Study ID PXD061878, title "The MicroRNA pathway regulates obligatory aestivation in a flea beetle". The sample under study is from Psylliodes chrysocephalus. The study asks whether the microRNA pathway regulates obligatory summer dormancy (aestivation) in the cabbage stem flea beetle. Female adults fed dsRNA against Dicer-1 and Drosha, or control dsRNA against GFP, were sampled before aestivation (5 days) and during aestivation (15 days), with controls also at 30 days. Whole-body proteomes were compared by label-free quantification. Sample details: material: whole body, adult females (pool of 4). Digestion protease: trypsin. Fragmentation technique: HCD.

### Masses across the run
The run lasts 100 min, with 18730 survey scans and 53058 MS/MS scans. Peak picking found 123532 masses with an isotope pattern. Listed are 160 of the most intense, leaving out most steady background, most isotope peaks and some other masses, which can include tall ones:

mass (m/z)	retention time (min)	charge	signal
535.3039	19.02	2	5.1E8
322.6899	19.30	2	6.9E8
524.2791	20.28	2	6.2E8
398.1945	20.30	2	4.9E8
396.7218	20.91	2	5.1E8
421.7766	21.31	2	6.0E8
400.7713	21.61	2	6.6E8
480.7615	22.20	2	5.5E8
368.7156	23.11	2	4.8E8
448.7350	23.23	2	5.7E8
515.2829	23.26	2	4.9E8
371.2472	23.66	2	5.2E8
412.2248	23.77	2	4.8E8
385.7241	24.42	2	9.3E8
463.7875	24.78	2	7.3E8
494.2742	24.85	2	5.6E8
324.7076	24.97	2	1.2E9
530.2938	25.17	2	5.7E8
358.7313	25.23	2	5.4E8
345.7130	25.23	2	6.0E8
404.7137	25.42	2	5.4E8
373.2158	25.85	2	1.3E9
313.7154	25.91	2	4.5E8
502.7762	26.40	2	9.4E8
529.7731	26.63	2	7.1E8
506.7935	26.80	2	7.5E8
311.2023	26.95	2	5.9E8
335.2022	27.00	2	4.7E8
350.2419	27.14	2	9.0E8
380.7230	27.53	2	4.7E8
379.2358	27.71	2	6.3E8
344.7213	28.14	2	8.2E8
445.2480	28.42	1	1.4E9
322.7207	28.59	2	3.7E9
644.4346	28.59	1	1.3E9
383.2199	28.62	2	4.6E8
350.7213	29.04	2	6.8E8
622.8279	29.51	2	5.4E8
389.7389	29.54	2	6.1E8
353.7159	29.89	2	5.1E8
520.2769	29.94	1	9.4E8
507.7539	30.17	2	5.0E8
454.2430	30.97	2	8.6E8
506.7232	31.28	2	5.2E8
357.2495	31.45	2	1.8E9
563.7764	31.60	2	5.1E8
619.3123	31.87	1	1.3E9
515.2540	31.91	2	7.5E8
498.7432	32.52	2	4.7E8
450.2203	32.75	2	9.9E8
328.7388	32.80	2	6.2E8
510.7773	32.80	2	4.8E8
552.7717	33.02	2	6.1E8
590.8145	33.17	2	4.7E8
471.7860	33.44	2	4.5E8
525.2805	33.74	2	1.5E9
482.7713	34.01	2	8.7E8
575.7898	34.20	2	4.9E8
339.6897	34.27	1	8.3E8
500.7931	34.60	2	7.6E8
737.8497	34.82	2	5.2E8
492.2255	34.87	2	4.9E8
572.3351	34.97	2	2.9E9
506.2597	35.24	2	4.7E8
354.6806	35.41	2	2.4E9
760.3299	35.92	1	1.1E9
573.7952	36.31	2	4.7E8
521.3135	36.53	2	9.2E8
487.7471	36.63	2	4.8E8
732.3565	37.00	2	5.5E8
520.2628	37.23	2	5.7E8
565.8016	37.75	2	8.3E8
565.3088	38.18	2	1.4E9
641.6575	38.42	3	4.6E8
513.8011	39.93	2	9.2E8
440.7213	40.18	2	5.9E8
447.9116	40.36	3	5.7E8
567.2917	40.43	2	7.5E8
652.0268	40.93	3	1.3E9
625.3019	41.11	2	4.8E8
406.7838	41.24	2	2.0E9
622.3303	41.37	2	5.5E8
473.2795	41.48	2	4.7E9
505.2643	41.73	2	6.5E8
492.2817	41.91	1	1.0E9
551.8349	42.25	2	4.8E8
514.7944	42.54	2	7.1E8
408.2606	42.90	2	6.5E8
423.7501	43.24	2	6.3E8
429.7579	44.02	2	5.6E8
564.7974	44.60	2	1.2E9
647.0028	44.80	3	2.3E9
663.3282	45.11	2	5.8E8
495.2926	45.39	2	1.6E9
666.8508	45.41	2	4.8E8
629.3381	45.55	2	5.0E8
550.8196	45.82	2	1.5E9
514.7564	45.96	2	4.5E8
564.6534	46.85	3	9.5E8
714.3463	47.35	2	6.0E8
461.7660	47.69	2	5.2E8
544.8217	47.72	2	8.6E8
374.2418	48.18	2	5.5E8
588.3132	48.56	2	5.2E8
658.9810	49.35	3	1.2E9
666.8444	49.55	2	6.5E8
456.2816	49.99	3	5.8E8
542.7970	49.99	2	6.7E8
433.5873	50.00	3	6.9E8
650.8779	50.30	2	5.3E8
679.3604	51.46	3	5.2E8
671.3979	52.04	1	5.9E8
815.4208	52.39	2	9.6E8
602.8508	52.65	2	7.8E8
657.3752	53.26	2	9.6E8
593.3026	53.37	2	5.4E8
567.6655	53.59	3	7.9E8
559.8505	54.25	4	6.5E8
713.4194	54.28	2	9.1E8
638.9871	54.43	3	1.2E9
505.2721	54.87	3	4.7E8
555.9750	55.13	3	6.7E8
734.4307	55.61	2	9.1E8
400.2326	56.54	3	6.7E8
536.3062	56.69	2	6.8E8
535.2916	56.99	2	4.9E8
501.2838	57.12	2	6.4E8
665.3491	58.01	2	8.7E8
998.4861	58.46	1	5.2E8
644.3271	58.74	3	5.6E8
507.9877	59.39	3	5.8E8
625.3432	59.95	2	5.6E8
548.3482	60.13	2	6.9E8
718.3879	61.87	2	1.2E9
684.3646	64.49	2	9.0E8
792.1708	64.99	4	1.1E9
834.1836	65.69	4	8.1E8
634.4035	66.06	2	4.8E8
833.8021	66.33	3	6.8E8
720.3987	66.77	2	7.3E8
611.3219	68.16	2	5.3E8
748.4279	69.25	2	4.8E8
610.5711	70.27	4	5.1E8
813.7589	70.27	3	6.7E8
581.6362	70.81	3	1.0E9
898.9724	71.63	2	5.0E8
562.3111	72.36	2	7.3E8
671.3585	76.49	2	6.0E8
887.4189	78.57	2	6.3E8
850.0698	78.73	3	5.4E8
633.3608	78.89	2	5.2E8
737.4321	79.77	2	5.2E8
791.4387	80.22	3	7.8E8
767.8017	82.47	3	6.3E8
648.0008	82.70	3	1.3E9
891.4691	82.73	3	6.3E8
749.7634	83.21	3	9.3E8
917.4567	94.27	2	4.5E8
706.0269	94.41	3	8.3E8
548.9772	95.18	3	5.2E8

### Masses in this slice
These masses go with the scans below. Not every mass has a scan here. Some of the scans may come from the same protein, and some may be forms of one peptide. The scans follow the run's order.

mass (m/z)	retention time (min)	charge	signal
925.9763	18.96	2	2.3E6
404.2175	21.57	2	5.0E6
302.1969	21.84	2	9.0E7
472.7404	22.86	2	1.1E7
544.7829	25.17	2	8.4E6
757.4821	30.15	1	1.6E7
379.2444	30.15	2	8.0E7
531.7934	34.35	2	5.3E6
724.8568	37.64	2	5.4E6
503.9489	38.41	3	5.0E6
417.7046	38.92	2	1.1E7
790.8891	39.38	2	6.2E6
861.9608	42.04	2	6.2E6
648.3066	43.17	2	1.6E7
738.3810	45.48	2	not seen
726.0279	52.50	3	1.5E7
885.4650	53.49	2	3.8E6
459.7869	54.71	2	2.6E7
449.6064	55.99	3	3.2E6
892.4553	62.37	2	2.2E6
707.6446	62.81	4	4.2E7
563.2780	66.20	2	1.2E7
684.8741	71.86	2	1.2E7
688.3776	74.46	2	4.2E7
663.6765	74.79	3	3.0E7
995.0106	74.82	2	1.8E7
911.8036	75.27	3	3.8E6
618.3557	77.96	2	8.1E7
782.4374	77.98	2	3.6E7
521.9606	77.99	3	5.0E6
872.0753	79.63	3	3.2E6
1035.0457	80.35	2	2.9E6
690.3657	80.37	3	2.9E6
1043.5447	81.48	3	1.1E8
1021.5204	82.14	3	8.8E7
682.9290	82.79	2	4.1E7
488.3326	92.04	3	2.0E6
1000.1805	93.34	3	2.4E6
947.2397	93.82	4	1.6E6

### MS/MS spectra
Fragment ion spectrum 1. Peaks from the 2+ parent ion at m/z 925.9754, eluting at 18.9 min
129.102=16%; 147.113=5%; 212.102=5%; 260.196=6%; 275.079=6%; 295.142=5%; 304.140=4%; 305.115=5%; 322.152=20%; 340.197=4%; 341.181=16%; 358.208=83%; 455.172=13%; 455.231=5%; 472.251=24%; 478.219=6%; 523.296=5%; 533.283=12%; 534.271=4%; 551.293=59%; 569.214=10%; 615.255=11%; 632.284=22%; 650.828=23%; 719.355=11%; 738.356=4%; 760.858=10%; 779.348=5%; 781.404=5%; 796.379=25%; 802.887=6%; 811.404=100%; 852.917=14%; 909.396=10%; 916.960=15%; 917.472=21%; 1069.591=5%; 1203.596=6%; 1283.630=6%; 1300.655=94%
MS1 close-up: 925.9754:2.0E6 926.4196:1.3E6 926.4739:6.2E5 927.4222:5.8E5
What it could be: none found

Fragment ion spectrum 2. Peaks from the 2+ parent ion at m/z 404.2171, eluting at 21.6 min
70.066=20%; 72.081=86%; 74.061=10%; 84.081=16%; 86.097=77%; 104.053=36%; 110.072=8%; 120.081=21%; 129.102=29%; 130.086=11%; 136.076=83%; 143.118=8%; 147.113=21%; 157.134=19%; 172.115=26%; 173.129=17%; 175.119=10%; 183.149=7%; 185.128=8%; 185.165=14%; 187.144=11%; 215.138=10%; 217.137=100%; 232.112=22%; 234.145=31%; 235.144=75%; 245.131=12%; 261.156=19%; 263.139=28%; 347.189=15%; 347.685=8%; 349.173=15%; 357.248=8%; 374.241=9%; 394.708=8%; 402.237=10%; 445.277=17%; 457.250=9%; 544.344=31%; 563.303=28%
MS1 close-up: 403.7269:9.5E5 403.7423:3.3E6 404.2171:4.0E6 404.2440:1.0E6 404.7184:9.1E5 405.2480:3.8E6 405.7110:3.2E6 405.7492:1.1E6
What it could be:
1. MITIDSK (98%)
Protein: Ras-related protein Rab-2A (PSYICH_LOCUS14177, A0A9P0D4Z3)
Fragment assignments: a2+ at 217.137, immonium L/I at 86.097, immonium M at 104.053, y2+ at 234.145, y1-H2O+ at 129.102, y5+ at 563.303, y1+ at 147.113, immonium K-NH3 at 84.081, y3+ at 349.173, b2+ at 245.131, y1-NH3+ at 130.086, immonium T at 74.061

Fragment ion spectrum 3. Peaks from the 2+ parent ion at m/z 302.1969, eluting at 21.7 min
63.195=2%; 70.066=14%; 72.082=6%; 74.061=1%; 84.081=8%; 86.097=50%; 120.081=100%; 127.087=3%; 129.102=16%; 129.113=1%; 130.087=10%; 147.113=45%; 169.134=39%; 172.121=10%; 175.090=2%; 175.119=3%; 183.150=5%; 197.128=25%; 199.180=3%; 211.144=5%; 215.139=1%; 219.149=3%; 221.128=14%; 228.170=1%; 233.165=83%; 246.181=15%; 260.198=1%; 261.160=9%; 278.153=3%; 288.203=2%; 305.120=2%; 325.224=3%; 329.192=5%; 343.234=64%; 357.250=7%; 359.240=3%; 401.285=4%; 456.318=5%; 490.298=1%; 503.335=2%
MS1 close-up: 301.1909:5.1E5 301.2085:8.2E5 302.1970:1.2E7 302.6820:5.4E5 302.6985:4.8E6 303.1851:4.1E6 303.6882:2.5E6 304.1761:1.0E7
What it could be: no peptide assigned

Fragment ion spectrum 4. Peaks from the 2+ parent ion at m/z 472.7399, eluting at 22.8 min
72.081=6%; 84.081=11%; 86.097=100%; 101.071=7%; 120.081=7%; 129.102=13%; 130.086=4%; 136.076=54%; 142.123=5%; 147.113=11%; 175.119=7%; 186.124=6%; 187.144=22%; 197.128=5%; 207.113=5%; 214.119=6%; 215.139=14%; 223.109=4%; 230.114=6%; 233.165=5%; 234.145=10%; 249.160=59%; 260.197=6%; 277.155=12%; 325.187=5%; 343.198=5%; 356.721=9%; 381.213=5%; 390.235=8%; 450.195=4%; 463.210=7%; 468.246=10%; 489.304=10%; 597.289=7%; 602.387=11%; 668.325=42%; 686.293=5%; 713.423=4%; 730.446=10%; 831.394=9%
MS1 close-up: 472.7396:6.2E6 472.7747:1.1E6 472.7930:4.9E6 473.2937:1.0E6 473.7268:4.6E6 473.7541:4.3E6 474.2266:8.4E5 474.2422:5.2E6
What it could be:
1. LYAESFSK (99%)
Protein: Epoxide hydrolase (PSYICH_LOCUS5560, A0A9P0GB51)
Fragment assignments: immonium L/I at 86.097, a2+ at 249.160, immonium Y at 136.076, y6+ at 668.325, y1-H2O+ at 129.102, b2+ at 277.155, immonium K-NH3 at 84.081, y1+ at 147.113, y4+ at 468.246, y2+ at 234.145, y7+ at 831.394, immonium F at 120.081, y5+ at 597.289, y3+ at 381.213, y1-NH3+ at 130.086

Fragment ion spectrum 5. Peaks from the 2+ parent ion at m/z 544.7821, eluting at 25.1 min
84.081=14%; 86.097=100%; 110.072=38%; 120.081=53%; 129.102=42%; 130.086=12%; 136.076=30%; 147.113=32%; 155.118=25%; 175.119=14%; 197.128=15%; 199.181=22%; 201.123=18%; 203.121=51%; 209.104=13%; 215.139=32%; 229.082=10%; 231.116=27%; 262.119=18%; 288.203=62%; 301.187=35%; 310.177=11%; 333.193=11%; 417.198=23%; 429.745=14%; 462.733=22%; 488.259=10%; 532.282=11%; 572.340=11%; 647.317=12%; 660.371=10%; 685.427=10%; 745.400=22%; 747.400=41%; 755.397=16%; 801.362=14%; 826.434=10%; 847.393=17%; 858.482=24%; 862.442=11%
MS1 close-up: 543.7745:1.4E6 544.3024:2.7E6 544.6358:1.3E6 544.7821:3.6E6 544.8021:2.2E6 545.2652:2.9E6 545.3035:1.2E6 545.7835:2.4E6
What it could be:
1. [+42.0106]-ADISKEDLR (99%)
Protein: Upstream activation factor subunit spp27 (PSYICH_LOCUS6111, A0A9P0CUJ4)
Fragment assignments: immonium L/I at 86.097, y2+ at 288.203, y6+ at 747.400, immonium K-NH3 at 84.081, y1+ at 175.119, b7+ at 801.362, y8++ at 488.259, y5+ at 660.371, b2+ at 229.082

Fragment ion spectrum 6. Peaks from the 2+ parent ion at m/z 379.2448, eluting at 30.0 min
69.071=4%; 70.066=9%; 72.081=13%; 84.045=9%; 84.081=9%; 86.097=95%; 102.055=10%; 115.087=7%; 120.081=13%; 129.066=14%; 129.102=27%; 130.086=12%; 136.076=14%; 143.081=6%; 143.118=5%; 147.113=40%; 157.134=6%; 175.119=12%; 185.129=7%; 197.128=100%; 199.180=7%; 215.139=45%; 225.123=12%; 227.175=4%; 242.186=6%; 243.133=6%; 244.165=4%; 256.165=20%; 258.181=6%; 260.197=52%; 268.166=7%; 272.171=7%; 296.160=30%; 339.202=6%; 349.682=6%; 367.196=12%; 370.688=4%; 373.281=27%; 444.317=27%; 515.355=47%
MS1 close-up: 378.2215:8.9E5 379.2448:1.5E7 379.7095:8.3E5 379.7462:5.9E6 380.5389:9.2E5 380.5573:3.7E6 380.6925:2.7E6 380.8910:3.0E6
What it could be:
1. EIAAILK (90%)
Protein: Upstream activation factor subunit spp27 (PSYICH_LOCUS6111, A0A9P0CUJ4)
Fragment assignments: immonium L/I at 86.097, y2+ at 260.197, y5+ at 515.355, a2+ at 215.139, y1+ at 147.113, b3-H2O+ at 296.160, y3+ at 373.281, y4+ at 444.317, y1-H2O+ at 129.102, internal IAA at 256.165, y1-NH3+ at 130.086, b2-H2O+ at 225.123, b4-H2O+ at 367.196, a1+ at 102.055, immonium K-NH3 at 84.081, immonium E-H2O at 84.045, internal AA-CO at 115.087, internal IA at 185.129, internal IL-CO at 199.180, y5++ at 258.181, internal AA at 143.081, internal IA-CO at 157.134, b2+ at 243.133, y2-H2O+ at 242.186, internal IL at 227.175

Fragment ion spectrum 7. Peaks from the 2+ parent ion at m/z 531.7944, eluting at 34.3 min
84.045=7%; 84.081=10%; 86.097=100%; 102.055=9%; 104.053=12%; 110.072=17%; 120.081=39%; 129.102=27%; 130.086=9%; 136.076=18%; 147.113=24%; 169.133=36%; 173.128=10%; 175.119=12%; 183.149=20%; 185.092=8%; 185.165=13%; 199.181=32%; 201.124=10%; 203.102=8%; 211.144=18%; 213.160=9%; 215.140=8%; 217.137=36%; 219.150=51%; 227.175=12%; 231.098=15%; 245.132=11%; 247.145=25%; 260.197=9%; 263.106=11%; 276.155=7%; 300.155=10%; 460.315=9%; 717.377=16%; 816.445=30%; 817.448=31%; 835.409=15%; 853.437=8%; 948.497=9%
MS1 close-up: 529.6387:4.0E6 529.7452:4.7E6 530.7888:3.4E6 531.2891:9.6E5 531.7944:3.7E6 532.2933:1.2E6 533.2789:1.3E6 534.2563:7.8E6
What it could be:
1. VFVDSPLASK (65%)
Protein: Costars domain-containing protein (PSYICH_LOCUS6159, A0A9P0GD41), if the peptide is right
Fragment assignments: immonium L/I at 86.097, a2+ at 219.150, immonium F at 120.081, y8+ isotope at 817.448, y8+ at 816.445, y1-H2O+ at 129.102, b2+ at 247.145, y1+ at 147.113, y7+ at 717.377, immonium K-NH3 at 84.081, y1-NH3+ at 130.086

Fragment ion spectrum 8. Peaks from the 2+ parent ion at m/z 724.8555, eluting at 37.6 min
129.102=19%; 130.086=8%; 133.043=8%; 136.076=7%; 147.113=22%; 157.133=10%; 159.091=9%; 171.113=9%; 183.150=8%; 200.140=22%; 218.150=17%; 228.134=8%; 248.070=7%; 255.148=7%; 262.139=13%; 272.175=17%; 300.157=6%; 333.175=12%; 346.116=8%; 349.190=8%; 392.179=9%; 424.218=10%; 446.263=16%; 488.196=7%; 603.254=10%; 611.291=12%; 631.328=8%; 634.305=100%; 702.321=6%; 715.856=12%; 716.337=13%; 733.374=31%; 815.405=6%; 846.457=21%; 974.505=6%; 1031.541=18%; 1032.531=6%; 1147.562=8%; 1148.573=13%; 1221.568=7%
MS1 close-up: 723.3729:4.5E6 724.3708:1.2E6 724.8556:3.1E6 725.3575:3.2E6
What it could be:
1. IGSC[+57.0215]GQIVPGMMAK (99%)
Protein: Firefly luciferase (PSYICH_LOCUS8292, A0A9P0CWL5)
Fragment assignments: y6+ at 634.305, y7+ at 733.374, y1+ at 147.113, y2-H2O+ at 200.140, y8+ at 846.457, y1-H2O+ at 129.102, y10+ at 1031.541, y2+ at 218.150, b7+ at 716.337, prec-H2O++ at 715.856, b6+ at 603.254, b2+ at 171.113, y3+ at 349.190, y1-NH3+ at 130.086, internal C[+57.0215]GQ at 346.116, immonium C(cam) at 133.043, internal SC[+57.0215] at 248.070, internal PGMMA at 488.196, b8+ at 815.405

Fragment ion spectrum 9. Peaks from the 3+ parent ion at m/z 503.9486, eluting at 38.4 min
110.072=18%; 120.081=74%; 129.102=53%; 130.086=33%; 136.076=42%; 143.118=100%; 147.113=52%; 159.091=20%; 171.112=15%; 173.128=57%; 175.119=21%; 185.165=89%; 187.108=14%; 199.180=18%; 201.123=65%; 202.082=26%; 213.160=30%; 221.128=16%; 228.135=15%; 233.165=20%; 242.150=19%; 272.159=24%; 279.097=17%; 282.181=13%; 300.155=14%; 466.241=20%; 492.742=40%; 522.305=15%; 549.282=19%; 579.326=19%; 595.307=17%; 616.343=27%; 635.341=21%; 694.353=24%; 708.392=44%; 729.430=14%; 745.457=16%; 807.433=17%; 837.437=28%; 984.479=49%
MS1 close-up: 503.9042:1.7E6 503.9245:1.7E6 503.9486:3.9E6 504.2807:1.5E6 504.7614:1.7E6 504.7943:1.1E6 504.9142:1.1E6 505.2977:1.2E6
What it could be:
1. IVSILPDHPYVEK (90%)
Protein: Firefly luciferase (PSYICH_LOCUS8292, A0A9P0CWL5)
Fragment assignments: a2+ at 185.165, y1-H2O+ at 129.102, y1+ at 147.113, y8+ at 984.479, immonium Y at 136.076, y8++ at 492.742, y1-NH3+ at 130.086, b2+ at 213.160, y5+ at 635.341, y9++ at 549.282, immonium H at 110.072, b3-H2O+ at 282.181

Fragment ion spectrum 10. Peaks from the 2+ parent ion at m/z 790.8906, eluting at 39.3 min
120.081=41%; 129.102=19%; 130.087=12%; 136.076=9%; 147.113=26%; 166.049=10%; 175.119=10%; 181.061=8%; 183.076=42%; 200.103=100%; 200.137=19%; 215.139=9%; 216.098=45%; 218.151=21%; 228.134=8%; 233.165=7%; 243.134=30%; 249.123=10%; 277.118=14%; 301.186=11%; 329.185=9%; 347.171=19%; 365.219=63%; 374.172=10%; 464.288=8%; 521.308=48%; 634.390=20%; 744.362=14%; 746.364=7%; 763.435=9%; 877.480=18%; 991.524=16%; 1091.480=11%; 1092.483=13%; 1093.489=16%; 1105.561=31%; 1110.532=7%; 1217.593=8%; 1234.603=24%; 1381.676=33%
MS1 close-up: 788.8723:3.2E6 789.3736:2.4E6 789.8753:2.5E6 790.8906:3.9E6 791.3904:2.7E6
What it could be:
1. AQFENNNEIGVFAK (99%)
Protein: Eukaryotic translation initiation factor 6 (EIF6, A0A9P0G935)
Fragment assignments: b2+ at 200.103, y3+ at 365.219, y5+ at 521.308, b2-NH3+ at 183.076, immonium F at 120.081, y12+ at 1381.676, y10+ at 1105.561, internal EI at 243.134, y1+ at 147.113, y11+ at 1234.603, y2+ at 218.151, y6+ at 634.390, b3+ at 347.171, y1-H2O+ at 129.102, y8+ at 877.480, y9+ at 991.524, internal FE at 277.118, y1-NH3+ at 130.087, internal FE-CO at 249.123, internal EI-CO at 215.139, y7+ at 763.435, y4+ at 464.288, y11-NH3+ at 1217.593, y13-H2O++ at 746.364

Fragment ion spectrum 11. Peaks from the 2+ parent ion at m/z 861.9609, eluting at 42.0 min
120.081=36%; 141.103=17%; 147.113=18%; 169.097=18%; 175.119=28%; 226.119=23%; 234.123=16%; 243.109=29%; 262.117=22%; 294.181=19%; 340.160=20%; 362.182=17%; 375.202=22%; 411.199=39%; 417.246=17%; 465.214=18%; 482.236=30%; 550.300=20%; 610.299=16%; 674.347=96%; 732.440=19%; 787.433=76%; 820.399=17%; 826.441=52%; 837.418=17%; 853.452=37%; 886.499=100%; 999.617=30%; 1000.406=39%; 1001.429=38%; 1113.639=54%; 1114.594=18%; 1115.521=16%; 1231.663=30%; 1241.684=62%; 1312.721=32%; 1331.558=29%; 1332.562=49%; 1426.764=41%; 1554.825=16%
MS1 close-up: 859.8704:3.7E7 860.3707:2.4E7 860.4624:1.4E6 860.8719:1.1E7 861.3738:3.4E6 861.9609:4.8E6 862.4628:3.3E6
What it could be:
1. APQNAQNIVIGAELER (99%)
Protein: Firefly luciferase (PSYICH_LOCUS8292, A0A9P0CWL5)
Fragment assignments: y8+ at 886.499, y6+ at 674.347, y7+ at 787.433, y11+ at 1241.684, y15++ at 826.441, y13+ at 1426.764, b4+ at 411.199, prec-NH3++ at 853.452, y12+ at 1312.721, b5+ at 482.236, internal QN at 243.109, y1+ at 175.119, internal PQ at 226.119, internal PQN at 340.160, b2+ at 169.097, b5-NH3+ at 465.214, b8+ at 837.418, y3+ at 417.246, a2+ at 141.103, b8-NH3+ at 820.399, y14+ at 1554.825, b6+ at 610.299

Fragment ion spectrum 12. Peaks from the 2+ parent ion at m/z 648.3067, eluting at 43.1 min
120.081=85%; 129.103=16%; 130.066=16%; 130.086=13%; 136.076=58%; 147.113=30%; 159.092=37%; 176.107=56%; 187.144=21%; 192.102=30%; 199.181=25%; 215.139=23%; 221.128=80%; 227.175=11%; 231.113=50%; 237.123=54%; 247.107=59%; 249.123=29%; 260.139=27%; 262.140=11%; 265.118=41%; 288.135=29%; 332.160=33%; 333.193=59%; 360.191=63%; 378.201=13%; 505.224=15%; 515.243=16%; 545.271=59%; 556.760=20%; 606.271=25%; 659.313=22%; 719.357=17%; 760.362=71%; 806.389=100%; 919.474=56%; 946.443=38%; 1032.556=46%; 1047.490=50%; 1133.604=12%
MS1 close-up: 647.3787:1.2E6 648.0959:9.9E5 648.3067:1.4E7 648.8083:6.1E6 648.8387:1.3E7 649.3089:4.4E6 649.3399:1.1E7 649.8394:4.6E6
What it could be:
1. FTTWTNPDWK (99%)
Protein: Epoxide hydrolase (PSYICH_LOCUS5560, A0A9P0GB51)
Fragment assignments: immonium F at 120.081, a2+ at 221.128, y6+ at 760.362, y2+ at 333.193, y4+ at 545.271, y8+ at 1047.490, b2-H2O+ at 231.113, y7+ at 946.443, immonium W at 159.092, b3-H2O+ at 332.160, y1+ at 147.113, b2+ at 249.123, internal TW at 288.135, internal TW-CO at 260.139, y5+ at 659.313, y8-H2O++ at 515.243, y1-H2O+ at 129.103, y1-NH3+ at 130.086
Another precursor seems to contribute: YTLISLTNEDK, charge 2, m/z 648.84; its peaks: y2+ at 262.140, b2+ at 265.118, b3+ at 378.201, y4+ at 505.224, y5+ at 606.271, y6+ at 719.357, y7+ at 806.389, y8+ at 919.474, y9+ at 1032.556, y10+ at 1133.604

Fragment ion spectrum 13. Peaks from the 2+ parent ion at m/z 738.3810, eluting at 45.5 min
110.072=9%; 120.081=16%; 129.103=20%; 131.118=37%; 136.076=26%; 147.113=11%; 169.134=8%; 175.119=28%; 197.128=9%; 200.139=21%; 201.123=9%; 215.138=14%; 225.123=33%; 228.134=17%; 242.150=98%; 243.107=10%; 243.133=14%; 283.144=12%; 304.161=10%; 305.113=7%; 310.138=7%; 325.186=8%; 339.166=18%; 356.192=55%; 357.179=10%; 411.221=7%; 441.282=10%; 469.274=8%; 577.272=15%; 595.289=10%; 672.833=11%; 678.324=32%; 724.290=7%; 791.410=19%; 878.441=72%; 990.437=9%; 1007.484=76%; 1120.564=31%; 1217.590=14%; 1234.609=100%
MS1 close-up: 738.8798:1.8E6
What it could be:
1. LQNLESLTC[+57.0215]IER (99%)
Protein: Dynein axonemal assembly factor 1 homolog (PSYICH_LOCUS9942, A0A9P0GGC6)
Fragment assignments: y10+ at 1234.609, b2+ at 242.150, y8+ at 1007.484, y7+ at 878.441, b3+ at 356.192, b2-NH3+ at 225.123, y5+ at 678.324, y9+ at 1120.564, y1+ at 175.119, internal NL-CO at 200.139, y6+ at 791.410, b3-NH3+ at 339.166, internal NL at 228.134, y4+ at 577.272, internal LE at 243.133, y10-NH3+ at 1217.590, internal LT at 215.138, y11-H2O++ at 672.833, a4+ at 441.282, internal QN at 243.107, internal NLE at 357.179, y2+ at 304.161, internal LT-H2O at 197.128, internal SL at 201.123, b4+ at 469.274

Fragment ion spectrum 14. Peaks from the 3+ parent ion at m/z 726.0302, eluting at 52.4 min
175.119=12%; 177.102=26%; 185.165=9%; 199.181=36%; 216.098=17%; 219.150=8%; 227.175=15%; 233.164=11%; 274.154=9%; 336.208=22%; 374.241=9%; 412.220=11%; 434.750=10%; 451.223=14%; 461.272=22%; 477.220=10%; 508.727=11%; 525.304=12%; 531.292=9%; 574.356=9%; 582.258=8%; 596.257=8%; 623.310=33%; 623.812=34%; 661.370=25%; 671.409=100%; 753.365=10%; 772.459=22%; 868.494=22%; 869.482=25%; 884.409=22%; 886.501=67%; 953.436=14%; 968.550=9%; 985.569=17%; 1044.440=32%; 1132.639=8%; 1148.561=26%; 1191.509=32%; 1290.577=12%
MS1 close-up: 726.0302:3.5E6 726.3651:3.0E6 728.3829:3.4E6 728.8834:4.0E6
What it could be:
1. IIGMHSNMC[+57.0215]FVNTPLSNIK (99%)
Protein: Epoxide hydrolase (PSYICH_LOCUS5560, A0A9P0GB51)
Fragment assignments: y6+ at 671.409, y8+ at 886.501, a2+ at 199.181, b9+ at 1044.440, b10+ at 1191.509, y8-NH3+ at 869.482, y7+ at 772.459, b8+ at 884.409, y4+ at 461.272, y8-H2O+ at 868.494, y6++ at 336.208, internal NT at 216.098, y9+ at 985.569, b2+ at 227.175, b11+ at 1290.577, internal PLSNI at 525.304, internal VNTP at 412.220, b7+ at 753.365, y8-H2O++ at 434.750, y9-NH3+ at 968.550, y3+ at 374.241, y5+ at 574.356, y10+ at 1132.639, b10++ at 596.257

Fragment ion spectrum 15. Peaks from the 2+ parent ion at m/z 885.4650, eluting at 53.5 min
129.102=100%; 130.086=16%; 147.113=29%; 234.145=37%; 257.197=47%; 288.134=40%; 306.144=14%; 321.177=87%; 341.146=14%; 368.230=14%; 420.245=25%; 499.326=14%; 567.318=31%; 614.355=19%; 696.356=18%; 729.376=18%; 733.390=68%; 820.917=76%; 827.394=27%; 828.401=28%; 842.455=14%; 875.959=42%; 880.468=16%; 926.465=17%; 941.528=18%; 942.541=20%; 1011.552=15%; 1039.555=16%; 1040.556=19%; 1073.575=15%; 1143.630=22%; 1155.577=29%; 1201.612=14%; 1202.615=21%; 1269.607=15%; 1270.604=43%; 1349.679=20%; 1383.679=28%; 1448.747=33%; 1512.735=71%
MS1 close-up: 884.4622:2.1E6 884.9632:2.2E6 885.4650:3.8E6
What it could be:
1. KKEIDDLVMEFVSSK at M+2 (99%)
Protein: Upstream activation factor subunit spp27 (PSYICH_LOCUS6111, A0A9P0CUJ4)
Fragment assignments: y1-H2O+ at 129.102, y3+ at 321.177, b2+ at 257.197, y11+ isotope at 1270.604, prec-NH3++ at 875.959, y2+ at 234.145, y5+ at 567.318, y1+ at 147.113, y7+ isotope at 828.401, y7+ at 827.394, y4+ at 420.245, b10+ isotope at 1202.615, b5+ at 614.355, y9+ isotope at 1040.556, y6+ at 696.356, b8+ at 941.528, b6+ at 729.376, y8+ at 926.465, y9+ at 1039.555, y1-NH3+ at 130.086, y11+ at 1269.607, b4+ at 499.326, b3-H2O+ at 368.230, b7+ at 842.455, b10+ at 1201.612

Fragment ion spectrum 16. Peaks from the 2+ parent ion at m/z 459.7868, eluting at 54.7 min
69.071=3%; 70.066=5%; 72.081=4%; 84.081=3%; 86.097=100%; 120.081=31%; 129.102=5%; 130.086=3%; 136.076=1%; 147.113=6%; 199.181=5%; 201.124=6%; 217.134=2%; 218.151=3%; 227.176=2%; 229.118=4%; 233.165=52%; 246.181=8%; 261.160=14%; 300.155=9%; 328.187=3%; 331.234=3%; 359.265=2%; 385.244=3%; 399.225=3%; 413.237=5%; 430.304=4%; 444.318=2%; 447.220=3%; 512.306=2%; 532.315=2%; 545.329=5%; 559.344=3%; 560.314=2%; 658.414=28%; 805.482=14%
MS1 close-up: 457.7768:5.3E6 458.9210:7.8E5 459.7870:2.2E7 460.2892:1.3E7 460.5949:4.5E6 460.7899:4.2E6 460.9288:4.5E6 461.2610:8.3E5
What it could be:
1. IFLDAIVK (99%)
Protein: Firefly luciferase (PSYICH_LOCUS8292, A0A9P0CWL5)
Fragment assignments: immonium L/I at 86.097, a2+ at 233.165, immonium F at 120.081, y6+ at 658.414, b2+ at 261.160, y7+ at 805.482, internal LDA at 300.155, y2+ at 246.181, y1+ at 147.113, internal LD-CO at 201.124, y5+ at 545.329, y1-H2O+ at 129.102, internal LDAI at 413.237, internal LD at 229.118, y4+ at 430.304, immonium V at 72.081, internal DAIV at 399.225, y1-NH3+ at 130.086, immonium K-NH3 at 84.081, y3+ at 359.265, b5+ at 560.314, a5+ at 532.315

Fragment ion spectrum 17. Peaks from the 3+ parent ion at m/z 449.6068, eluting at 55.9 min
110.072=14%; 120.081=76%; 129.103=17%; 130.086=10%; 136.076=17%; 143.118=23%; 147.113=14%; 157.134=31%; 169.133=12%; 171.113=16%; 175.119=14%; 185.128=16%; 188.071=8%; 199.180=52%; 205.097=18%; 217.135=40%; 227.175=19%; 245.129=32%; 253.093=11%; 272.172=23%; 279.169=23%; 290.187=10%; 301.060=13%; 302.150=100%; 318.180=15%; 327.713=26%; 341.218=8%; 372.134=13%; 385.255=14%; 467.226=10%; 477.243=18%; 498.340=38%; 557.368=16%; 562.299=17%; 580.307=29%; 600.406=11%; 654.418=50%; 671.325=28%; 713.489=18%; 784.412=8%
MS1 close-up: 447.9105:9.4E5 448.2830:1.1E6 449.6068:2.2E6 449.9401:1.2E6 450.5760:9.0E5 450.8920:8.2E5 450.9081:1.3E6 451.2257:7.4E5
What it could be:
1. HDLTLIPPSLLK (99%)
Protein: Epoxide hydrolase (PSYICH_LOCUS5560, A0A9P0GB51)
Fragment assignments: y6+ at 654.418, b5+ at 580.307, y6++ at 327.713, y1-H2O+ at 129.103, b5-H2O+ at 562.299, y5+ at 557.368, y1+ at 147.113, immonium H at 110.072, b2+ at 253.093, y1-NH3+ at 130.086, b4+ at 467.226

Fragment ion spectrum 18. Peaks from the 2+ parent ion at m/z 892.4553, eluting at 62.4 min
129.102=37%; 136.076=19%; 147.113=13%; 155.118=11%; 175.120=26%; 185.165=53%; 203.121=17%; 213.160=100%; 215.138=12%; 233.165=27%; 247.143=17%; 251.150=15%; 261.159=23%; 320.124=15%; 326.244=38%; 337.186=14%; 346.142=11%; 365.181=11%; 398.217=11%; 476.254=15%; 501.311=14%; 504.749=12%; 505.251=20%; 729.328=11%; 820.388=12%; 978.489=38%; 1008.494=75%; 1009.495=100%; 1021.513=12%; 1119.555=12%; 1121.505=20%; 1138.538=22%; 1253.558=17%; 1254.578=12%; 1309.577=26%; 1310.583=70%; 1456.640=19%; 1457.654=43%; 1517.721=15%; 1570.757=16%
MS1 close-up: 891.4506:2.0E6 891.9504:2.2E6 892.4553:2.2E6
What it could be:
1. LVLFGDEPC[+57.0215]SYAGVVR at M+2 (85%)
Protein: Firefly luciferase (PSYICH_LOCUS8292, A0A9P0CWL5)
Fragment assignments: b2+ at 213.160, y9+ isotope at 1009.495, y9+ at 1008.494, y12+ isotope at 1310.583, a2+ at 185.165, y13+ isotope at 1457.654, b3+ at 326.244, y12+ at 1309.577, y1+ at 175.120, y9++ isotope at 505.251, immonium Y at 136.076, y13+ at 1456.640, internal FGD at 320.124, y5+ at 501.311, y9++ at 504.749

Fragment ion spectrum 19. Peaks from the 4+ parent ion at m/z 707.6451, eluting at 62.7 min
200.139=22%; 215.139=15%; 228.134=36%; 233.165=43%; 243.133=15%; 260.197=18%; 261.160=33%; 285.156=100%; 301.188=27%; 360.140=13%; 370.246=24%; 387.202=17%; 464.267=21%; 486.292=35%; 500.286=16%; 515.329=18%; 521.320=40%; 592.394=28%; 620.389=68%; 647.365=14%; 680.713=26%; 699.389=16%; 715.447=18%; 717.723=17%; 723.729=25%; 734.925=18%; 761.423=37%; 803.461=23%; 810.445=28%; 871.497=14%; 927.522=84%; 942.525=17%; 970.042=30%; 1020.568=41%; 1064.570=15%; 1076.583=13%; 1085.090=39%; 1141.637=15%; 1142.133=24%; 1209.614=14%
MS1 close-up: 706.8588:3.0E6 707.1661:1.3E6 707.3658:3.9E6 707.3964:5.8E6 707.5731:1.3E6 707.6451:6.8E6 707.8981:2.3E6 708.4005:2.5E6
What it could be:
1. IGNLFLETGYLHIQATKPDTVGVALR at M+1 (90%)
Protein: Epoxide hydrolase (PSYICH_LOCUS5560, A0A9P0GB51)
Fragment assignments: b3+ at 285.156, y9+ at 927.522, internal LF-CO at 233.165, y19++ at 1020.568, y20++ at 1085.090, y21+++ at 761.423, internal NL at 228.134, internal LF at 261.160, y18++ at 970.042, y22+++ at 810.445, internal ATK at 301.188, y19+++ at 680.713, y20+++ at 723.729, y21++ isotope at 1142.133, y15++ at 803.461, internal NL-CO at 200.139, y9++ at 464.267, y7+ at 715.447, y5+ at 515.329, y14++ at 734.925, internal LE-CO at 215.139, internal LE at 243.133, y21++ at 1141.637, y20-NH3++ at 1076.583

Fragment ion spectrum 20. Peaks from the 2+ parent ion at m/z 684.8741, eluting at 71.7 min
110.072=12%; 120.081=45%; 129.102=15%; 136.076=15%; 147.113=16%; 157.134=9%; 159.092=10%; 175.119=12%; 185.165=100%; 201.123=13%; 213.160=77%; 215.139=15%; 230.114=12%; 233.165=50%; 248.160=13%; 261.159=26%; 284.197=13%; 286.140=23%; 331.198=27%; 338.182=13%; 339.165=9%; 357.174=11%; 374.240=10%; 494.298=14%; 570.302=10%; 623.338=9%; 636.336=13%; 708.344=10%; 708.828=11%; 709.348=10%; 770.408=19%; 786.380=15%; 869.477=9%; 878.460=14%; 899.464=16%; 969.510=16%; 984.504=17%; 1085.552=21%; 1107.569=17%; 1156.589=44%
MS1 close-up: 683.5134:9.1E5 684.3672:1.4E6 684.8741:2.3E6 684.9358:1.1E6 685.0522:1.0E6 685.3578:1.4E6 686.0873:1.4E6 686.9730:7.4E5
What it could be:
1. VLATDVFEFVTK (99%)
Protein: Epoxide hydrolase (PSYICH_LOCUS5560, A0A9P0GB51)
Fragment assignments: a2+ at 185.165, b2+ at 213.160, immonium F at 120.081, y10+ at 1156.589, y9+ at 1085.552, y6+ at 770.408, y8+ at 984.504, y1+ at 147.113, y1-H2O+ at 129.102, y4+ at 494.298, internal VT at 201.123, y2+ at 248.160, b3+ at 284.197, y5+ at 623.338, y7+ at 869.477

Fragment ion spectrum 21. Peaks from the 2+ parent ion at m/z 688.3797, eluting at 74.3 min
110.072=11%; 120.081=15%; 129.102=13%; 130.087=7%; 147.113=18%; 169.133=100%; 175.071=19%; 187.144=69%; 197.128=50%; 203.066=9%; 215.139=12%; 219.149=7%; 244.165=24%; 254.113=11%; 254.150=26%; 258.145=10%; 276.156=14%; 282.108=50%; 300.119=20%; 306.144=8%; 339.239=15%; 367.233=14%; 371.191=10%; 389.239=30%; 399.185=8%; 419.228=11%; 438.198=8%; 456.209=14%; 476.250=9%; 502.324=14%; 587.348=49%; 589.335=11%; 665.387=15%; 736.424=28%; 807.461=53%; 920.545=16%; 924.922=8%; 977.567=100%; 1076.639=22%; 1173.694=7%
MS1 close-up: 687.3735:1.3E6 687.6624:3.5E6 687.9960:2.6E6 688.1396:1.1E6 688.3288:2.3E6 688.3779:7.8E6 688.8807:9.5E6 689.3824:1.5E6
What it could be:
1. DSPVGLAAYILEK (99%)
Protein: Epoxide hydrolase (PSYICH_LOCUS5560, A0A9P0GB51)
Fragment assignments: internal PV-CO at 169.133, y9+ at 977.567, y7+ at 807.461, internal PV at 197.128, b3-H2O+ at 282.108, y11++ at 587.348, y3+ at 389.239, y6+ at 736.424, internal PVG at 254.150, y10+ at 1076.639, b3+ at 300.119, a2+ at 175.071, y1+ at 147.113, y8+ at 920.545, y5+ at 665.387, y4+ at 502.324, b5+ at 456.209, internal PVGL at 367.233, y2+ at 276.156, y1-H2O+ at 129.102, internal LAAY at 419.228, y2-H2O+ at 258.145, a4+ at 371.191, b2+ at 203.066, b5-H2O+ at 438.198, internal AAY at 306.144, b4+ at 399.185, y1-NH3+ at 130.087, y11+ at 1173.694

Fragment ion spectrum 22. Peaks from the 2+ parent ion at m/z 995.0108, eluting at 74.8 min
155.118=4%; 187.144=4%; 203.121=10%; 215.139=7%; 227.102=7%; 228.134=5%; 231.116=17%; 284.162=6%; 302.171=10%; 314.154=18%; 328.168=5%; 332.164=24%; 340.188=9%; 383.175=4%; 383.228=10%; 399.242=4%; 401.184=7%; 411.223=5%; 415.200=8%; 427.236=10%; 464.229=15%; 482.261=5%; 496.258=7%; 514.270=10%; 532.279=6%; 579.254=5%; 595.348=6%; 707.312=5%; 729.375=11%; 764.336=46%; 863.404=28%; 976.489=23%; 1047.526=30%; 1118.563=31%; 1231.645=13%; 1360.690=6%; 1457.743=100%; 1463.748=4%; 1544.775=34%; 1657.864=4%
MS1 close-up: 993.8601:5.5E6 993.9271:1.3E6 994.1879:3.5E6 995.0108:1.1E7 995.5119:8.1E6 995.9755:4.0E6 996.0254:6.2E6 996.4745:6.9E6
What it could be:
1. VMTLSPELAALVGQDSMAR (99%)
Protein: Upstream activation factor subunit spp27 (PSYICH_LOCUS6111, A0A9P0CUJ4)
Fragment assignments: y14+ at 1457.743, y7+ at 764.336, y15+ at 1544.775, y11+ at 1118.563, y10+ at 1047.526, y8+ at 863.404, b3+ at 332.164, y9+ at 976.489, b3-H2O+ at 314.154, b2+ at 231.116, y4+ at 464.229, y12+ at 1231.645, y14++ at 729.375, b4-H2O+ at 427.236, a2+ at 203.121, b5-H2O+ at 514.270, internal TLS at 302.171, internal PEL at 340.188, internal PE at 227.102, internal TL at 215.139, internal TLS-H2O at 284.162, internal PELAAL at 595.348, b5+ at 532.279, y13+ at 1360.690, internal PELAA at 482.261, y5+ at 579.254, y6+ at 707.312, internal PELA at 411.223, y16+ at 1657.864, internal TL-CO at 187.144

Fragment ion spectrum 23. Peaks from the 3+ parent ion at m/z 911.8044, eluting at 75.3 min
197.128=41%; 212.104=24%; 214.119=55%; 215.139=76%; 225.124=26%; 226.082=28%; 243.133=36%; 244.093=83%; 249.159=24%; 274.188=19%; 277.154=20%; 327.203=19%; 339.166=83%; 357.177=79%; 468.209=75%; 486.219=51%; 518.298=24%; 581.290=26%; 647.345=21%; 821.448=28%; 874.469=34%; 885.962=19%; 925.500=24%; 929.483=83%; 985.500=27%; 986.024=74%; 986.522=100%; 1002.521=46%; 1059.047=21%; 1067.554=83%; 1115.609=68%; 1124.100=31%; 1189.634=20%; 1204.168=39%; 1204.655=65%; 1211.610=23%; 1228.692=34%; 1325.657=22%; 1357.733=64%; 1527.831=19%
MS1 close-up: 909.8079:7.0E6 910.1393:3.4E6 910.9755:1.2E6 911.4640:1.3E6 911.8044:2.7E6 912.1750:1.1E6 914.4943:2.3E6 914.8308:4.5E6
What it could be:
1. ELNELYLSENGIEIIQNLEENKK at M+1 (99%)
Protein: Dynein axonemal assembly factor 1 homolog (PSYICH_LOCUS9942, A0A9P0GGC6)
Fragment assignments: y17++ isotope at 986.522, y16++ at 929.483, b3-H2O+ at 339.166, y18++ at 1067.554, internal NE at 244.093, b3+ at 357.177, a2+ at 215.139, b4-H2O+ at 468.209, y17++ at 986.024, y9+ at 1115.609, y11+ at 1357.733, b4+ at 486.219, y8+ at 1002.521, b2+ at 243.133, y10+ at 1228.692, y7+ at 874.469, y19++ at 1124.100, internal NE-H2O at 226.082, y14++ at 821.448, y8-NH3+ at 985.500, b2-H2O+ at 225.124, b5-H2O+ at 581.290, internal LY-CO at 249.159, y4+ at 518.298, y18-NH3++ at 1059.047, y5+ at 647.345, internal LY at 277.154, y15++ at 885.962, y13+ at 1527.831

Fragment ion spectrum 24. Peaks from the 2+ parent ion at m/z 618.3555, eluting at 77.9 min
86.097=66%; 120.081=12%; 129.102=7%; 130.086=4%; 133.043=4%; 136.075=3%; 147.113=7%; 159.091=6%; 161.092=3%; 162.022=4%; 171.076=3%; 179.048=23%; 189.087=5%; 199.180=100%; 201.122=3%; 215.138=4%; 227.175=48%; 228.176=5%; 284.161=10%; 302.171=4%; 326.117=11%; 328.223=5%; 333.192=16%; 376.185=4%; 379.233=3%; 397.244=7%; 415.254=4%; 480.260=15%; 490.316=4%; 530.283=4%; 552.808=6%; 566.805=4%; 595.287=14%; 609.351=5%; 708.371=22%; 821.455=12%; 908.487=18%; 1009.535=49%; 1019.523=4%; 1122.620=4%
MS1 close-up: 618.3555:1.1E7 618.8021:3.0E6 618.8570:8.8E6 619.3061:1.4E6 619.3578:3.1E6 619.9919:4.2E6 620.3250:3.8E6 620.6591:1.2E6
What it could be:
1. LLTSIIDFWK (99%)
Protein: Epoxide hydrolase (PSYICH_LOCUS5560, A0A9P0GB51)
Fragment assignments: a2+ at 199.180, immonium L/I at 86.097, y8+ at 1009.535, b2+ at 227.175, y5+ at 708.371, y7+ at 908.487, y2+ at 333.192, y3+ at 480.260, y4+ at 595.287, immonium F at 120.081, y6+ at 821.455, internal LTS-H2O at 284.161, y1-H2O+ at 129.102, y1+ at 147.113, b4-H2O+ at 397.244, immonium W at 159.091, y9-H2O++ at 552.808, internal TS at 189.087, prec-H2O++ at 609.351, b3+ at 328.223, internal LT at 215.138, y9+ at 1122.620, internal LTS at 302.171, internal IDF at 376.185, y1-NH3+ at 130.086, b4+ at 415.254, internal TS-CO at 161.092, internal TS-H2O at 171.076, internal SI at 201.122

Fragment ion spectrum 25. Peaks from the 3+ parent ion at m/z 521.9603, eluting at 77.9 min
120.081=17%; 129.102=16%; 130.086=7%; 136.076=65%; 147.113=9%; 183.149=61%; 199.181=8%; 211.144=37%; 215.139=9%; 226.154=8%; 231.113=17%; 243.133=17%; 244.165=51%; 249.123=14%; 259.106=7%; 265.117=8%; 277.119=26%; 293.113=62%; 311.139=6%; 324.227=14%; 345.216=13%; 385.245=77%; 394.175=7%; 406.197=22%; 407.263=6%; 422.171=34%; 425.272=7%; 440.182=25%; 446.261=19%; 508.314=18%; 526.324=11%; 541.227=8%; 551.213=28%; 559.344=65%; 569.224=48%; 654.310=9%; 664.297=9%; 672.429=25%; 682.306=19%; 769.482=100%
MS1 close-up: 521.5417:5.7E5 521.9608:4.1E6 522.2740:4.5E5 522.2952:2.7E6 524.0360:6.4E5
What it could be:
1. EFYEIIPILTTPK (99%)
Protein: Epoxide hydrolase (PSYICH_LOCUS5560, A0A9P0GB51)
Fragment assignments: y7+ at 769.482, y7++ at 385.245, immonium Y at 136.076, y5+ at 559.344, internal YE at 293.113, internal IP-CO at 183.149, y2+ at 244.165, b4+ at 569.224, internal IP at 211.144, b3-H2O+ at 422.171, b4-H2O+ at 551.213, b2+ at 277.119, b3+ at 440.182, y6+ at 672.429, internal YEI at 406.197, y4+ at 446.261, b5+ at 682.306, immonium F at 120.081, internal EI at 243.133, y1-H2O+ at 129.102, internal IIP at 324.227, a2+ at 249.123, y3+ at 345.216, internal PILTT at 526.324, y1+ at 147.113, b5-H2O+ at 664.297, a5+ at 654.310, internal LT at 215.139, a4+ at 541.227, internal YE-CO at 265.117, y2-H2O+ at 226.154, b2-H2O+ at 259.106, y1-NH3+ at 130.086, internal FY at 311.139

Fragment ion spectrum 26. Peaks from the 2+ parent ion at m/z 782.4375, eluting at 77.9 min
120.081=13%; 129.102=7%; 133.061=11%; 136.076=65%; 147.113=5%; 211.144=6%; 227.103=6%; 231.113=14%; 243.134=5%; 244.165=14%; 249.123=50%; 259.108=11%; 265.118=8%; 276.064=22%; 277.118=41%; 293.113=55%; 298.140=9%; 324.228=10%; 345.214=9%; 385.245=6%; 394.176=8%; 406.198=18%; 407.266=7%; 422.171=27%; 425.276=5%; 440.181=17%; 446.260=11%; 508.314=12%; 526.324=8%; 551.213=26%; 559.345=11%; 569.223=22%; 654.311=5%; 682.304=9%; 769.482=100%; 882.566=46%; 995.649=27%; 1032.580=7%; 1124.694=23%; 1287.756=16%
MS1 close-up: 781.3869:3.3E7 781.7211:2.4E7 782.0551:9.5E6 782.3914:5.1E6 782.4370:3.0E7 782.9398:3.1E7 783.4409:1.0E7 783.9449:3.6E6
The same neutral mass as scan 25, in a different charge state and at about the same time. Shared peaks include scan 25's b5+, y1+, y2+, y3+, y4+, y5+, y7+ and y7++.
What it could be:
1. EFYEIIPILTTPK (99%)
Protein: Epoxide hydrolase (PSYICH_LOCUS5560, A0A9P0GB51)
Fragment assignments: y7+ at 769.482, immonium Y at 136.076, internal YE at 293.113, a2+ at 249.123, y8+ at 882.566, b2+ at 277.118, y9+ at 995.649, b3-H2O+ at 422.171, b4-H2O+ at 551.213, y10+ at 1124.694, b4+ at 569.223, internal YEI at 406.198, b3+ at 440.181, y11+ at 1287.756, y2+ at 244.165, immonium F at 120.081, b2-H2O+ at 259.108, y5+ at 559.345, y4+ at 446.260, internal IIP at 324.228, y3+ at 345.214, b5+ at 682.304, internal YE-CO at 265.118, internal PILTT at 526.324, y1-H2O+ at 129.102, internal IP at 211.144, y7++ at 385.245, internal EI at 243.134, internal PILT at 425.276, a5+ at 654.311, y1+ at 147.113

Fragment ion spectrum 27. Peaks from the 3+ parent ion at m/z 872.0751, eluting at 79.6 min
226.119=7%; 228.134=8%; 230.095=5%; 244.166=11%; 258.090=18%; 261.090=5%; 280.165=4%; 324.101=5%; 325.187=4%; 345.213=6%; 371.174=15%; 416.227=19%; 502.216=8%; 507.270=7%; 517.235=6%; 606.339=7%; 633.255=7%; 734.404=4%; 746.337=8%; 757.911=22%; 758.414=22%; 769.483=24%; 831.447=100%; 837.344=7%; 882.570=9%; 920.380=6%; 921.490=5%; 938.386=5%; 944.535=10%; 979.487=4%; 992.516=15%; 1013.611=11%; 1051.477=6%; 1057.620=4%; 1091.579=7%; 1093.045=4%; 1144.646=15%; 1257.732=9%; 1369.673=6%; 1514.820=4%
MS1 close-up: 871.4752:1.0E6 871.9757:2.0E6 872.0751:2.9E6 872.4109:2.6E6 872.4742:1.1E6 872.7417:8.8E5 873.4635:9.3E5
What it could be:
1. YC[+57.0215]VGDEITIADC[+57.0215]C[+57.0215]LIPQVFNAR (90%)
Protein: maleylacetoacetate isomerase (PSYICH_LOCUS11012, A0A9P0D2C6)
Fragment assignments: y7+ at 831.447, y7++ at 416.227, y8+ at 944.535, y4+ at 507.270, y5+ at 606.339, b7+ at 837.344, internal PQ at 226.119, b8-H2O+ at 920.380, b9+ at 1051.477, b8+ at 938.386, b2+ at 324.101, y9+ at 1057.620, y6+ at 734.404
Another precursor seems to contribute: LNPC[+57.0215]LMMIPTLLTPK, charge 2, m/z 871.47; its peaks: b2+ at 228.134, y2+ at 244.166, b3+ at 325.187, y3+ at 345.213, y7+ at 769.483, y8+ at 882.570, y9+ at 1013.611, y10+ at 1144.646, y11+ at 1257.732, y13+ at 1514.820

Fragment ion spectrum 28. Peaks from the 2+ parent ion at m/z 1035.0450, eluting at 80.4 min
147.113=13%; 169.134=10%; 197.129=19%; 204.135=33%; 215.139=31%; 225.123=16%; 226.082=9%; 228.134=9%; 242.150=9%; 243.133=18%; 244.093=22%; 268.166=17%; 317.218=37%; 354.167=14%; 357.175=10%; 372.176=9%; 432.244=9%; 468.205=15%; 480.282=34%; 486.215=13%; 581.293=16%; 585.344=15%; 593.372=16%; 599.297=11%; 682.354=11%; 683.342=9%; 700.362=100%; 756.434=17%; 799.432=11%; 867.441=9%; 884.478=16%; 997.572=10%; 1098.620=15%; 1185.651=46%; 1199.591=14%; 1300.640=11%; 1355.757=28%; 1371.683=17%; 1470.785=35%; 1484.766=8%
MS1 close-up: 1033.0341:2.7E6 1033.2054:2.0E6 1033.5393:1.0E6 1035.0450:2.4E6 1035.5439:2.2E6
What it could be:
1. EIENLDGLSTLQYLYLGK (99%)
Protein: Dynein axonemal assembly factor 1 homolog (PSYICH_LOCUS9942, A0A9P0GGC6)
Fragment assignments: y10+ at 1185.651, y3+ at 317.218, y13+ at 1470.785, y4+ at 480.282, y2+ at 204.135, a2+ at 215.139, y12+ at 1355.757, internal EN at 244.093, b2+ at 243.133, y6+ at 756.434, b2-H2O+ at 225.123, b5-H2O+ at 581.293, y9+ at 1098.620, b4-H2O+ at 468.205, b3-H2O+ at 354.167, b4+ at 486.215, y1+ at 147.113, internal IEN at 357.175, y8+ at 997.572, internal NL at 228.134, b3+ at 372.176, internal LQ at 242.150, internal EN-H2O at 226.082

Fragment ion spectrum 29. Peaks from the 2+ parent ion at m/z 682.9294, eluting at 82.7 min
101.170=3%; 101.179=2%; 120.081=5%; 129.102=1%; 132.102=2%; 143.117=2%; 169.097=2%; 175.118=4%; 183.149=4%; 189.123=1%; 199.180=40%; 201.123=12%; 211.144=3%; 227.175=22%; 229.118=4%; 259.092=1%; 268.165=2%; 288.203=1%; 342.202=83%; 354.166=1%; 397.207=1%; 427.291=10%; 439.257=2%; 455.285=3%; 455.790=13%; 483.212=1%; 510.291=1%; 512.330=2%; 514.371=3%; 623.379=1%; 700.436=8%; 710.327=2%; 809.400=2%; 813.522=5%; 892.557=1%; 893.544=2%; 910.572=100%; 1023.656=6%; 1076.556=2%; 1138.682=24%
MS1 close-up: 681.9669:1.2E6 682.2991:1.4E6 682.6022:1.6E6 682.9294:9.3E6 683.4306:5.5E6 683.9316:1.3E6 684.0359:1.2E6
What it could be:
1. LIDIPLGELLLR (99%)
Protein: Firefly luciferase (PSYICH_LOCUS8292, A0A9P0CWL5)
Fragment assignments: y8+ at 910.572, b3+ at 342.202, a2+ at 199.180, y10+ at 1138.682, b2+ at 227.175, y8++ at 455.790, internal ID-CO at 201.123, a4+ at 427.291, y6+ at 700.436, y9+ at 1023.656, y7+ at 813.522, internal IP-CO at 183.149, y1+ at 175.118, internal ID at 229.118, y4+ at 514.371, b4+ at 455.285, internal IP at 211.144, y8-NH3+ at 893.544, internal IDIP at 439.257, internal PLG at 268.165, y9++ at 512.330, internal PLGELL at 623.379, y8-H2O+ at 892.557, y2+ at 288.203, internal PLGEL at 510.291, internal PLGE at 397.207

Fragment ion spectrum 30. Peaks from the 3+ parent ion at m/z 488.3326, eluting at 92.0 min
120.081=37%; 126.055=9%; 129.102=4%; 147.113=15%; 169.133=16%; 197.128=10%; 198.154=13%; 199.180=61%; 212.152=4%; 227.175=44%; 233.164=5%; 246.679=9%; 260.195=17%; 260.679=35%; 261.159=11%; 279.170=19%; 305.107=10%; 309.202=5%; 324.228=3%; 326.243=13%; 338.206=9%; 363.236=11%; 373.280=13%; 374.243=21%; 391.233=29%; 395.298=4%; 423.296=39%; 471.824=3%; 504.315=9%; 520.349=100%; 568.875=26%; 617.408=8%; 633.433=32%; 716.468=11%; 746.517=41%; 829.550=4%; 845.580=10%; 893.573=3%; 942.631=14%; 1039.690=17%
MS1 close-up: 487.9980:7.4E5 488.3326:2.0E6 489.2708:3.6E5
What it could be:
1. LIVPPPVLLFLLK at M+1 (99%)
Protein: Firefly luciferase (PSYICH_LOCUS8292, A0A9P0CWL5)
Fragment assignments: b5+ at 520.349, a2+ at 199.180, b2+ at 227.175, y6+ at 746.517, b4+ at 423.296, immonium F at 120.081, y4++ at 260.679, y5+ at 633.433, internal VPPP at 391.233, y10++ at 568.875, internal LLF at 374.243, y2+ at 260.195, y9+ at 1039.690, internal VP-CO at 169.133, y1+ at 147.113, b9+ at 942.631, b3+ at 326.243, y3+ at 373.280, internal LF at 261.159, b7+ at 716.468, internal VP at 197.128, y7+ at 845.580, internal PPPVL at 504.315, b6+ at 617.408, internal LF-CO at 233.164, a4+ at 395.298, b8+ at 829.550, y1-H2O+ at 129.102, y8++ at 471.824

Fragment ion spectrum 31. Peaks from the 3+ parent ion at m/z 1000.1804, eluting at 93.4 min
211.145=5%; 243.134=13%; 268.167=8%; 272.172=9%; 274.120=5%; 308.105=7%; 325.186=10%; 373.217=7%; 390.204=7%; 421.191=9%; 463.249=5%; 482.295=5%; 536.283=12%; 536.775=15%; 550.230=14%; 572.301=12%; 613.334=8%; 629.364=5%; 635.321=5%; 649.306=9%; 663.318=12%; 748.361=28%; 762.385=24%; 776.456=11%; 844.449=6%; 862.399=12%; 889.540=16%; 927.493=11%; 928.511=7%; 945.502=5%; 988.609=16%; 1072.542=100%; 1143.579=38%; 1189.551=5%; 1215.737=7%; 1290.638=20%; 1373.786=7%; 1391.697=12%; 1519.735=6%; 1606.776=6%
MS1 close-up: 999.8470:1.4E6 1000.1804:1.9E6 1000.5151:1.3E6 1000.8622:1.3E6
What it could be:
1. LEFC[+57.0215]IVPVATLFSGATFAPLNPDYTPR at M+2 (99%)
Protein: Firefly luciferase (PSYICH_LOCUS8292, A0A9P0CWL5)
Fragment assignments: y9+ at 1072.542, y10+ at 1143.579, y6+ at 748.361, b6+ at 762.385, y11+ at 1290.638, y9++ at 536.775, b4+ at 550.230, b2+ at 243.134, y4+ at 536.283, y7+ at 862.399, b5+ at 663.318, y10++ at 572.301, y12+ at 1391.697, internal PLN at 325.186, internal FC[+57.0215]I at 421.191, y2+ at 272.172, internal PVA at 268.167, b3+ at 390.204, internal FC[+57.0215] at 308.105, y3+ at 373.217, y15+ at 1606.776, y14+ at 1519.735, a5+ at 635.321, internal PVATL at 482.295, internal C[+57.0215]I at 274.120, internal PVATLF at 629.364, internal PL at 211.145

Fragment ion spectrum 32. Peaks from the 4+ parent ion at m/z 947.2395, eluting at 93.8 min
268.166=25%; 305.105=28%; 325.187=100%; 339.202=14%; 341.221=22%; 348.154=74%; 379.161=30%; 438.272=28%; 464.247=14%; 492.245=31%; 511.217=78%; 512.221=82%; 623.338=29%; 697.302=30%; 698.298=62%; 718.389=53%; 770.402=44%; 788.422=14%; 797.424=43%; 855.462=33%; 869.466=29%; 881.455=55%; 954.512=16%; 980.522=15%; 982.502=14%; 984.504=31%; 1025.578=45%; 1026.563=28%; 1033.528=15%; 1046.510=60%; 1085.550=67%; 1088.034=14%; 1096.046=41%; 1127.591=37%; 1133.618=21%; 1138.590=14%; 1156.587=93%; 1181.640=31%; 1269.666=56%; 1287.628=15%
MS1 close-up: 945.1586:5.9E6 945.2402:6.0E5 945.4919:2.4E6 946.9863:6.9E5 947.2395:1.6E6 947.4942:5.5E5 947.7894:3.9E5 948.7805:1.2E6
What it could be:
1. YTNLLQSNILDGGHFAAFEVPQVLATDVFEFVTK at M+2 (90%)
Protein: Epoxide hydrolase (PSYICH_LOCUS5560, A0A9P0GB51)
Fragment assignments: internal VPQ at 325.187, y10+ at 1156.587, internal AFE at 348.154, y9+ at 1085.550, b19++ at 1046.510, y11+ at 1269.666, y6+ at 770.402, y14++ at 797.424, b20++ at 1096.046, b4+ at 492.245, y8+ at 984.504, b3+ at 379.161, y7+ at 869.466, y5+ at 623.338, internal PQVL at 438.272, internal NLL at 341.221, y14-H2O++ at 788.422, a4+ at 464.247

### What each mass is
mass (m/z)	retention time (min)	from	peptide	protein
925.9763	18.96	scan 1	unknown	-
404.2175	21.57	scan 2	MITIDSK	Ras-related protein Rab-2A (A0A9P0D4Z3)
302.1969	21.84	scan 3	unknown	-
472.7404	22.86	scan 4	LYAESFSK	Epoxide hydrolase (A0A9P0GB51)
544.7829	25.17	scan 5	[+42.0106]-ADISKEDLR	Upstream activation factor subunit spp27 (A0A9P0CUJ4)
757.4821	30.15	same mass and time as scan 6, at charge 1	EIAAILK	Upstream activation factor subunit spp27 (A0A9P0CUJ4)
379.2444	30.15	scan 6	EIAAILK	Upstream activation factor subunit spp27 (A0A9P0CUJ4)
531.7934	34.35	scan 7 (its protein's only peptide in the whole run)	VFVDSPLASK (uncertain)	Costars domain-containing protein (A0A9P0GD41), if the peptide is right (rests on one peptide)
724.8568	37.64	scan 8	IGSC[+57.0215]GQIVPGMMAK	Firefly luciferase (A0A9P0CWL5)
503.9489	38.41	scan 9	IVSILPDHPYVEK	Firefly luciferase (A0A9P0CWL5)
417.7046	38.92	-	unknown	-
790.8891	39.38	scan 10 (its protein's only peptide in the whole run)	AQFENNNEIGVFAK	EIF6 (rests on one peptide)
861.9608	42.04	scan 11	APQNAQNIVIGAELER	Firefly luciferase (A0A9P0CWL5)
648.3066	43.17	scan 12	FTTWTNPDWK	Epoxide hydrolase (A0A9P0GB51)
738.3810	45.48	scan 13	LQNLESLTC[+57.0215]IER	Dynein axonemal assembly factor 1 homolog (A0A9P0GGC6)
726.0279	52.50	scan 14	IIGMHSNMC[+57.0215]FVNTPLSNIK	Epoxide hydrolase (A0A9P0GB51)
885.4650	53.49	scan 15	KKEIDDLVMEFVSSK at M+2	Upstream activation factor subunit spp27 (A0A9P0CUJ4)
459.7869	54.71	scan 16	IFLDAIVK	Firefly luciferase (A0A9P0CWL5)
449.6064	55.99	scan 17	HDLTLIPPSLLK	Epoxide hydrolase (A0A9P0GB51)
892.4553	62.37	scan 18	LVLFGDEPC[+57.0215]SYAGVVR at M+2	Firefly luciferase (A0A9P0CWL5)
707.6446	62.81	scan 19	IGNLFLETGYLHIQATKPDTVGVALR at M+1	Epoxide hydrolase (A0A9P0GB51)
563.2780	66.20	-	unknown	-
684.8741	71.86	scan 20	VLATDVFEFVTK	Epoxide hydrolase (A0A9P0GB51)
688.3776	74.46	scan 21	DSPVGLAAYILEK	Epoxide hydrolase (A0A9P0GB51)
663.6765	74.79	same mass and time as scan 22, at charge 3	VMTLSPELAALVGQDSMAR	Upstream activation factor subunit spp27 (A0A9P0CUJ4)
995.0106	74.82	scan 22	VMTLSPELAALVGQDSMAR	Upstream activation factor subunit spp27 (A0A9P0CUJ4)
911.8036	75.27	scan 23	ELNELYLSENGIEIIQNLEENKK at M+1	Dynein axonemal assembly factor 1 homolog (A0A9P0GGC6)
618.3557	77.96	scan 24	LLTSIIDFWK	Epoxide hydrolase (A0A9P0GB51)
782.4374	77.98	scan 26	EFYEIIPILTTPK	Epoxide hydrolase (A0A9P0GB51)
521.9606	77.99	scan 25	EFYEIIPILTTPK	Epoxide hydrolase (A0A9P0GB51)
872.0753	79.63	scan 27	YC[+57.0215]VGDEITIADC[+57.0215]C[+57.0215]LIPQVFNAR	maleylacetoacetate isomerase (A0A9P0D2C6)
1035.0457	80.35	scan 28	EIENLDGLSTLQYLYLGK	Dynein axonemal assembly factor 1 homolog (A0A9P0GGC6)
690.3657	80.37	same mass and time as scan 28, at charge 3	EIENLDGLSTLQYLYLGK	Dynein axonemal assembly factor 1 homolog (A0A9P0GGC6)
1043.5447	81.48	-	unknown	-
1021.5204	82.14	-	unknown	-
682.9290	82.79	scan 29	LIDIPLGELLLR	Firefly luciferase (A0A9P0CWL5)
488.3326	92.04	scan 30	LIVPPPVLLFLLK at M+1	Firefly luciferase (A0A9P0CWL5)
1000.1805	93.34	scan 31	LEFC[+57.0215]IVPVATLFSGATFAPLNPDYTPR at M+2	Firefly luciferase (A0A9P0CWL5)
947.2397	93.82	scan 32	YTNLLQSNILDGGHFAAFEVPQVLATDVFEFVTK at M+2	Epoxide hydrolase (A0A9P0GB51)

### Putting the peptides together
- Scans 4, 12, 14, 17, 19, 20, 21, 24, 25, 26 and 32: 10 peptides of Epoxide hydrolase (PSYICH_LOCUS5560, A0A9P0GB51). These scans cover residues 94-103, 160-172, 244-262, 289-337, 372-379, 402-413 and 416-449 of its 463 residues.
- Scans 5, 6, 15 and 22: 4 peptides of Upstream activation factor subunit spp27 (PSYICH_LOCUS6111, A0A9P0CUJ4). These scans cover residues 2-10, 12-18, 46-60 and 183-201 of its 256 residues.
- Scans 8, 9, 11, 16, 18, 29, 30 and 31: 8 peptides of Firefly luciferase (PSYICH_LOCUS8292, A0A9P0CWL5). These scans cover residues 2-29, 84-110, 134-162, 272-279, 285-297 and 359-372 of its 545 residues.
- Scans 13, 23 and 28: 3 peptides of Dynein axonemal assembly factor 1 homolog (PSYICH_LOCUS9942, A0A9P0GGC6). These scans cover residues 60-71, 169-186 and 222-244 of its 328 residues.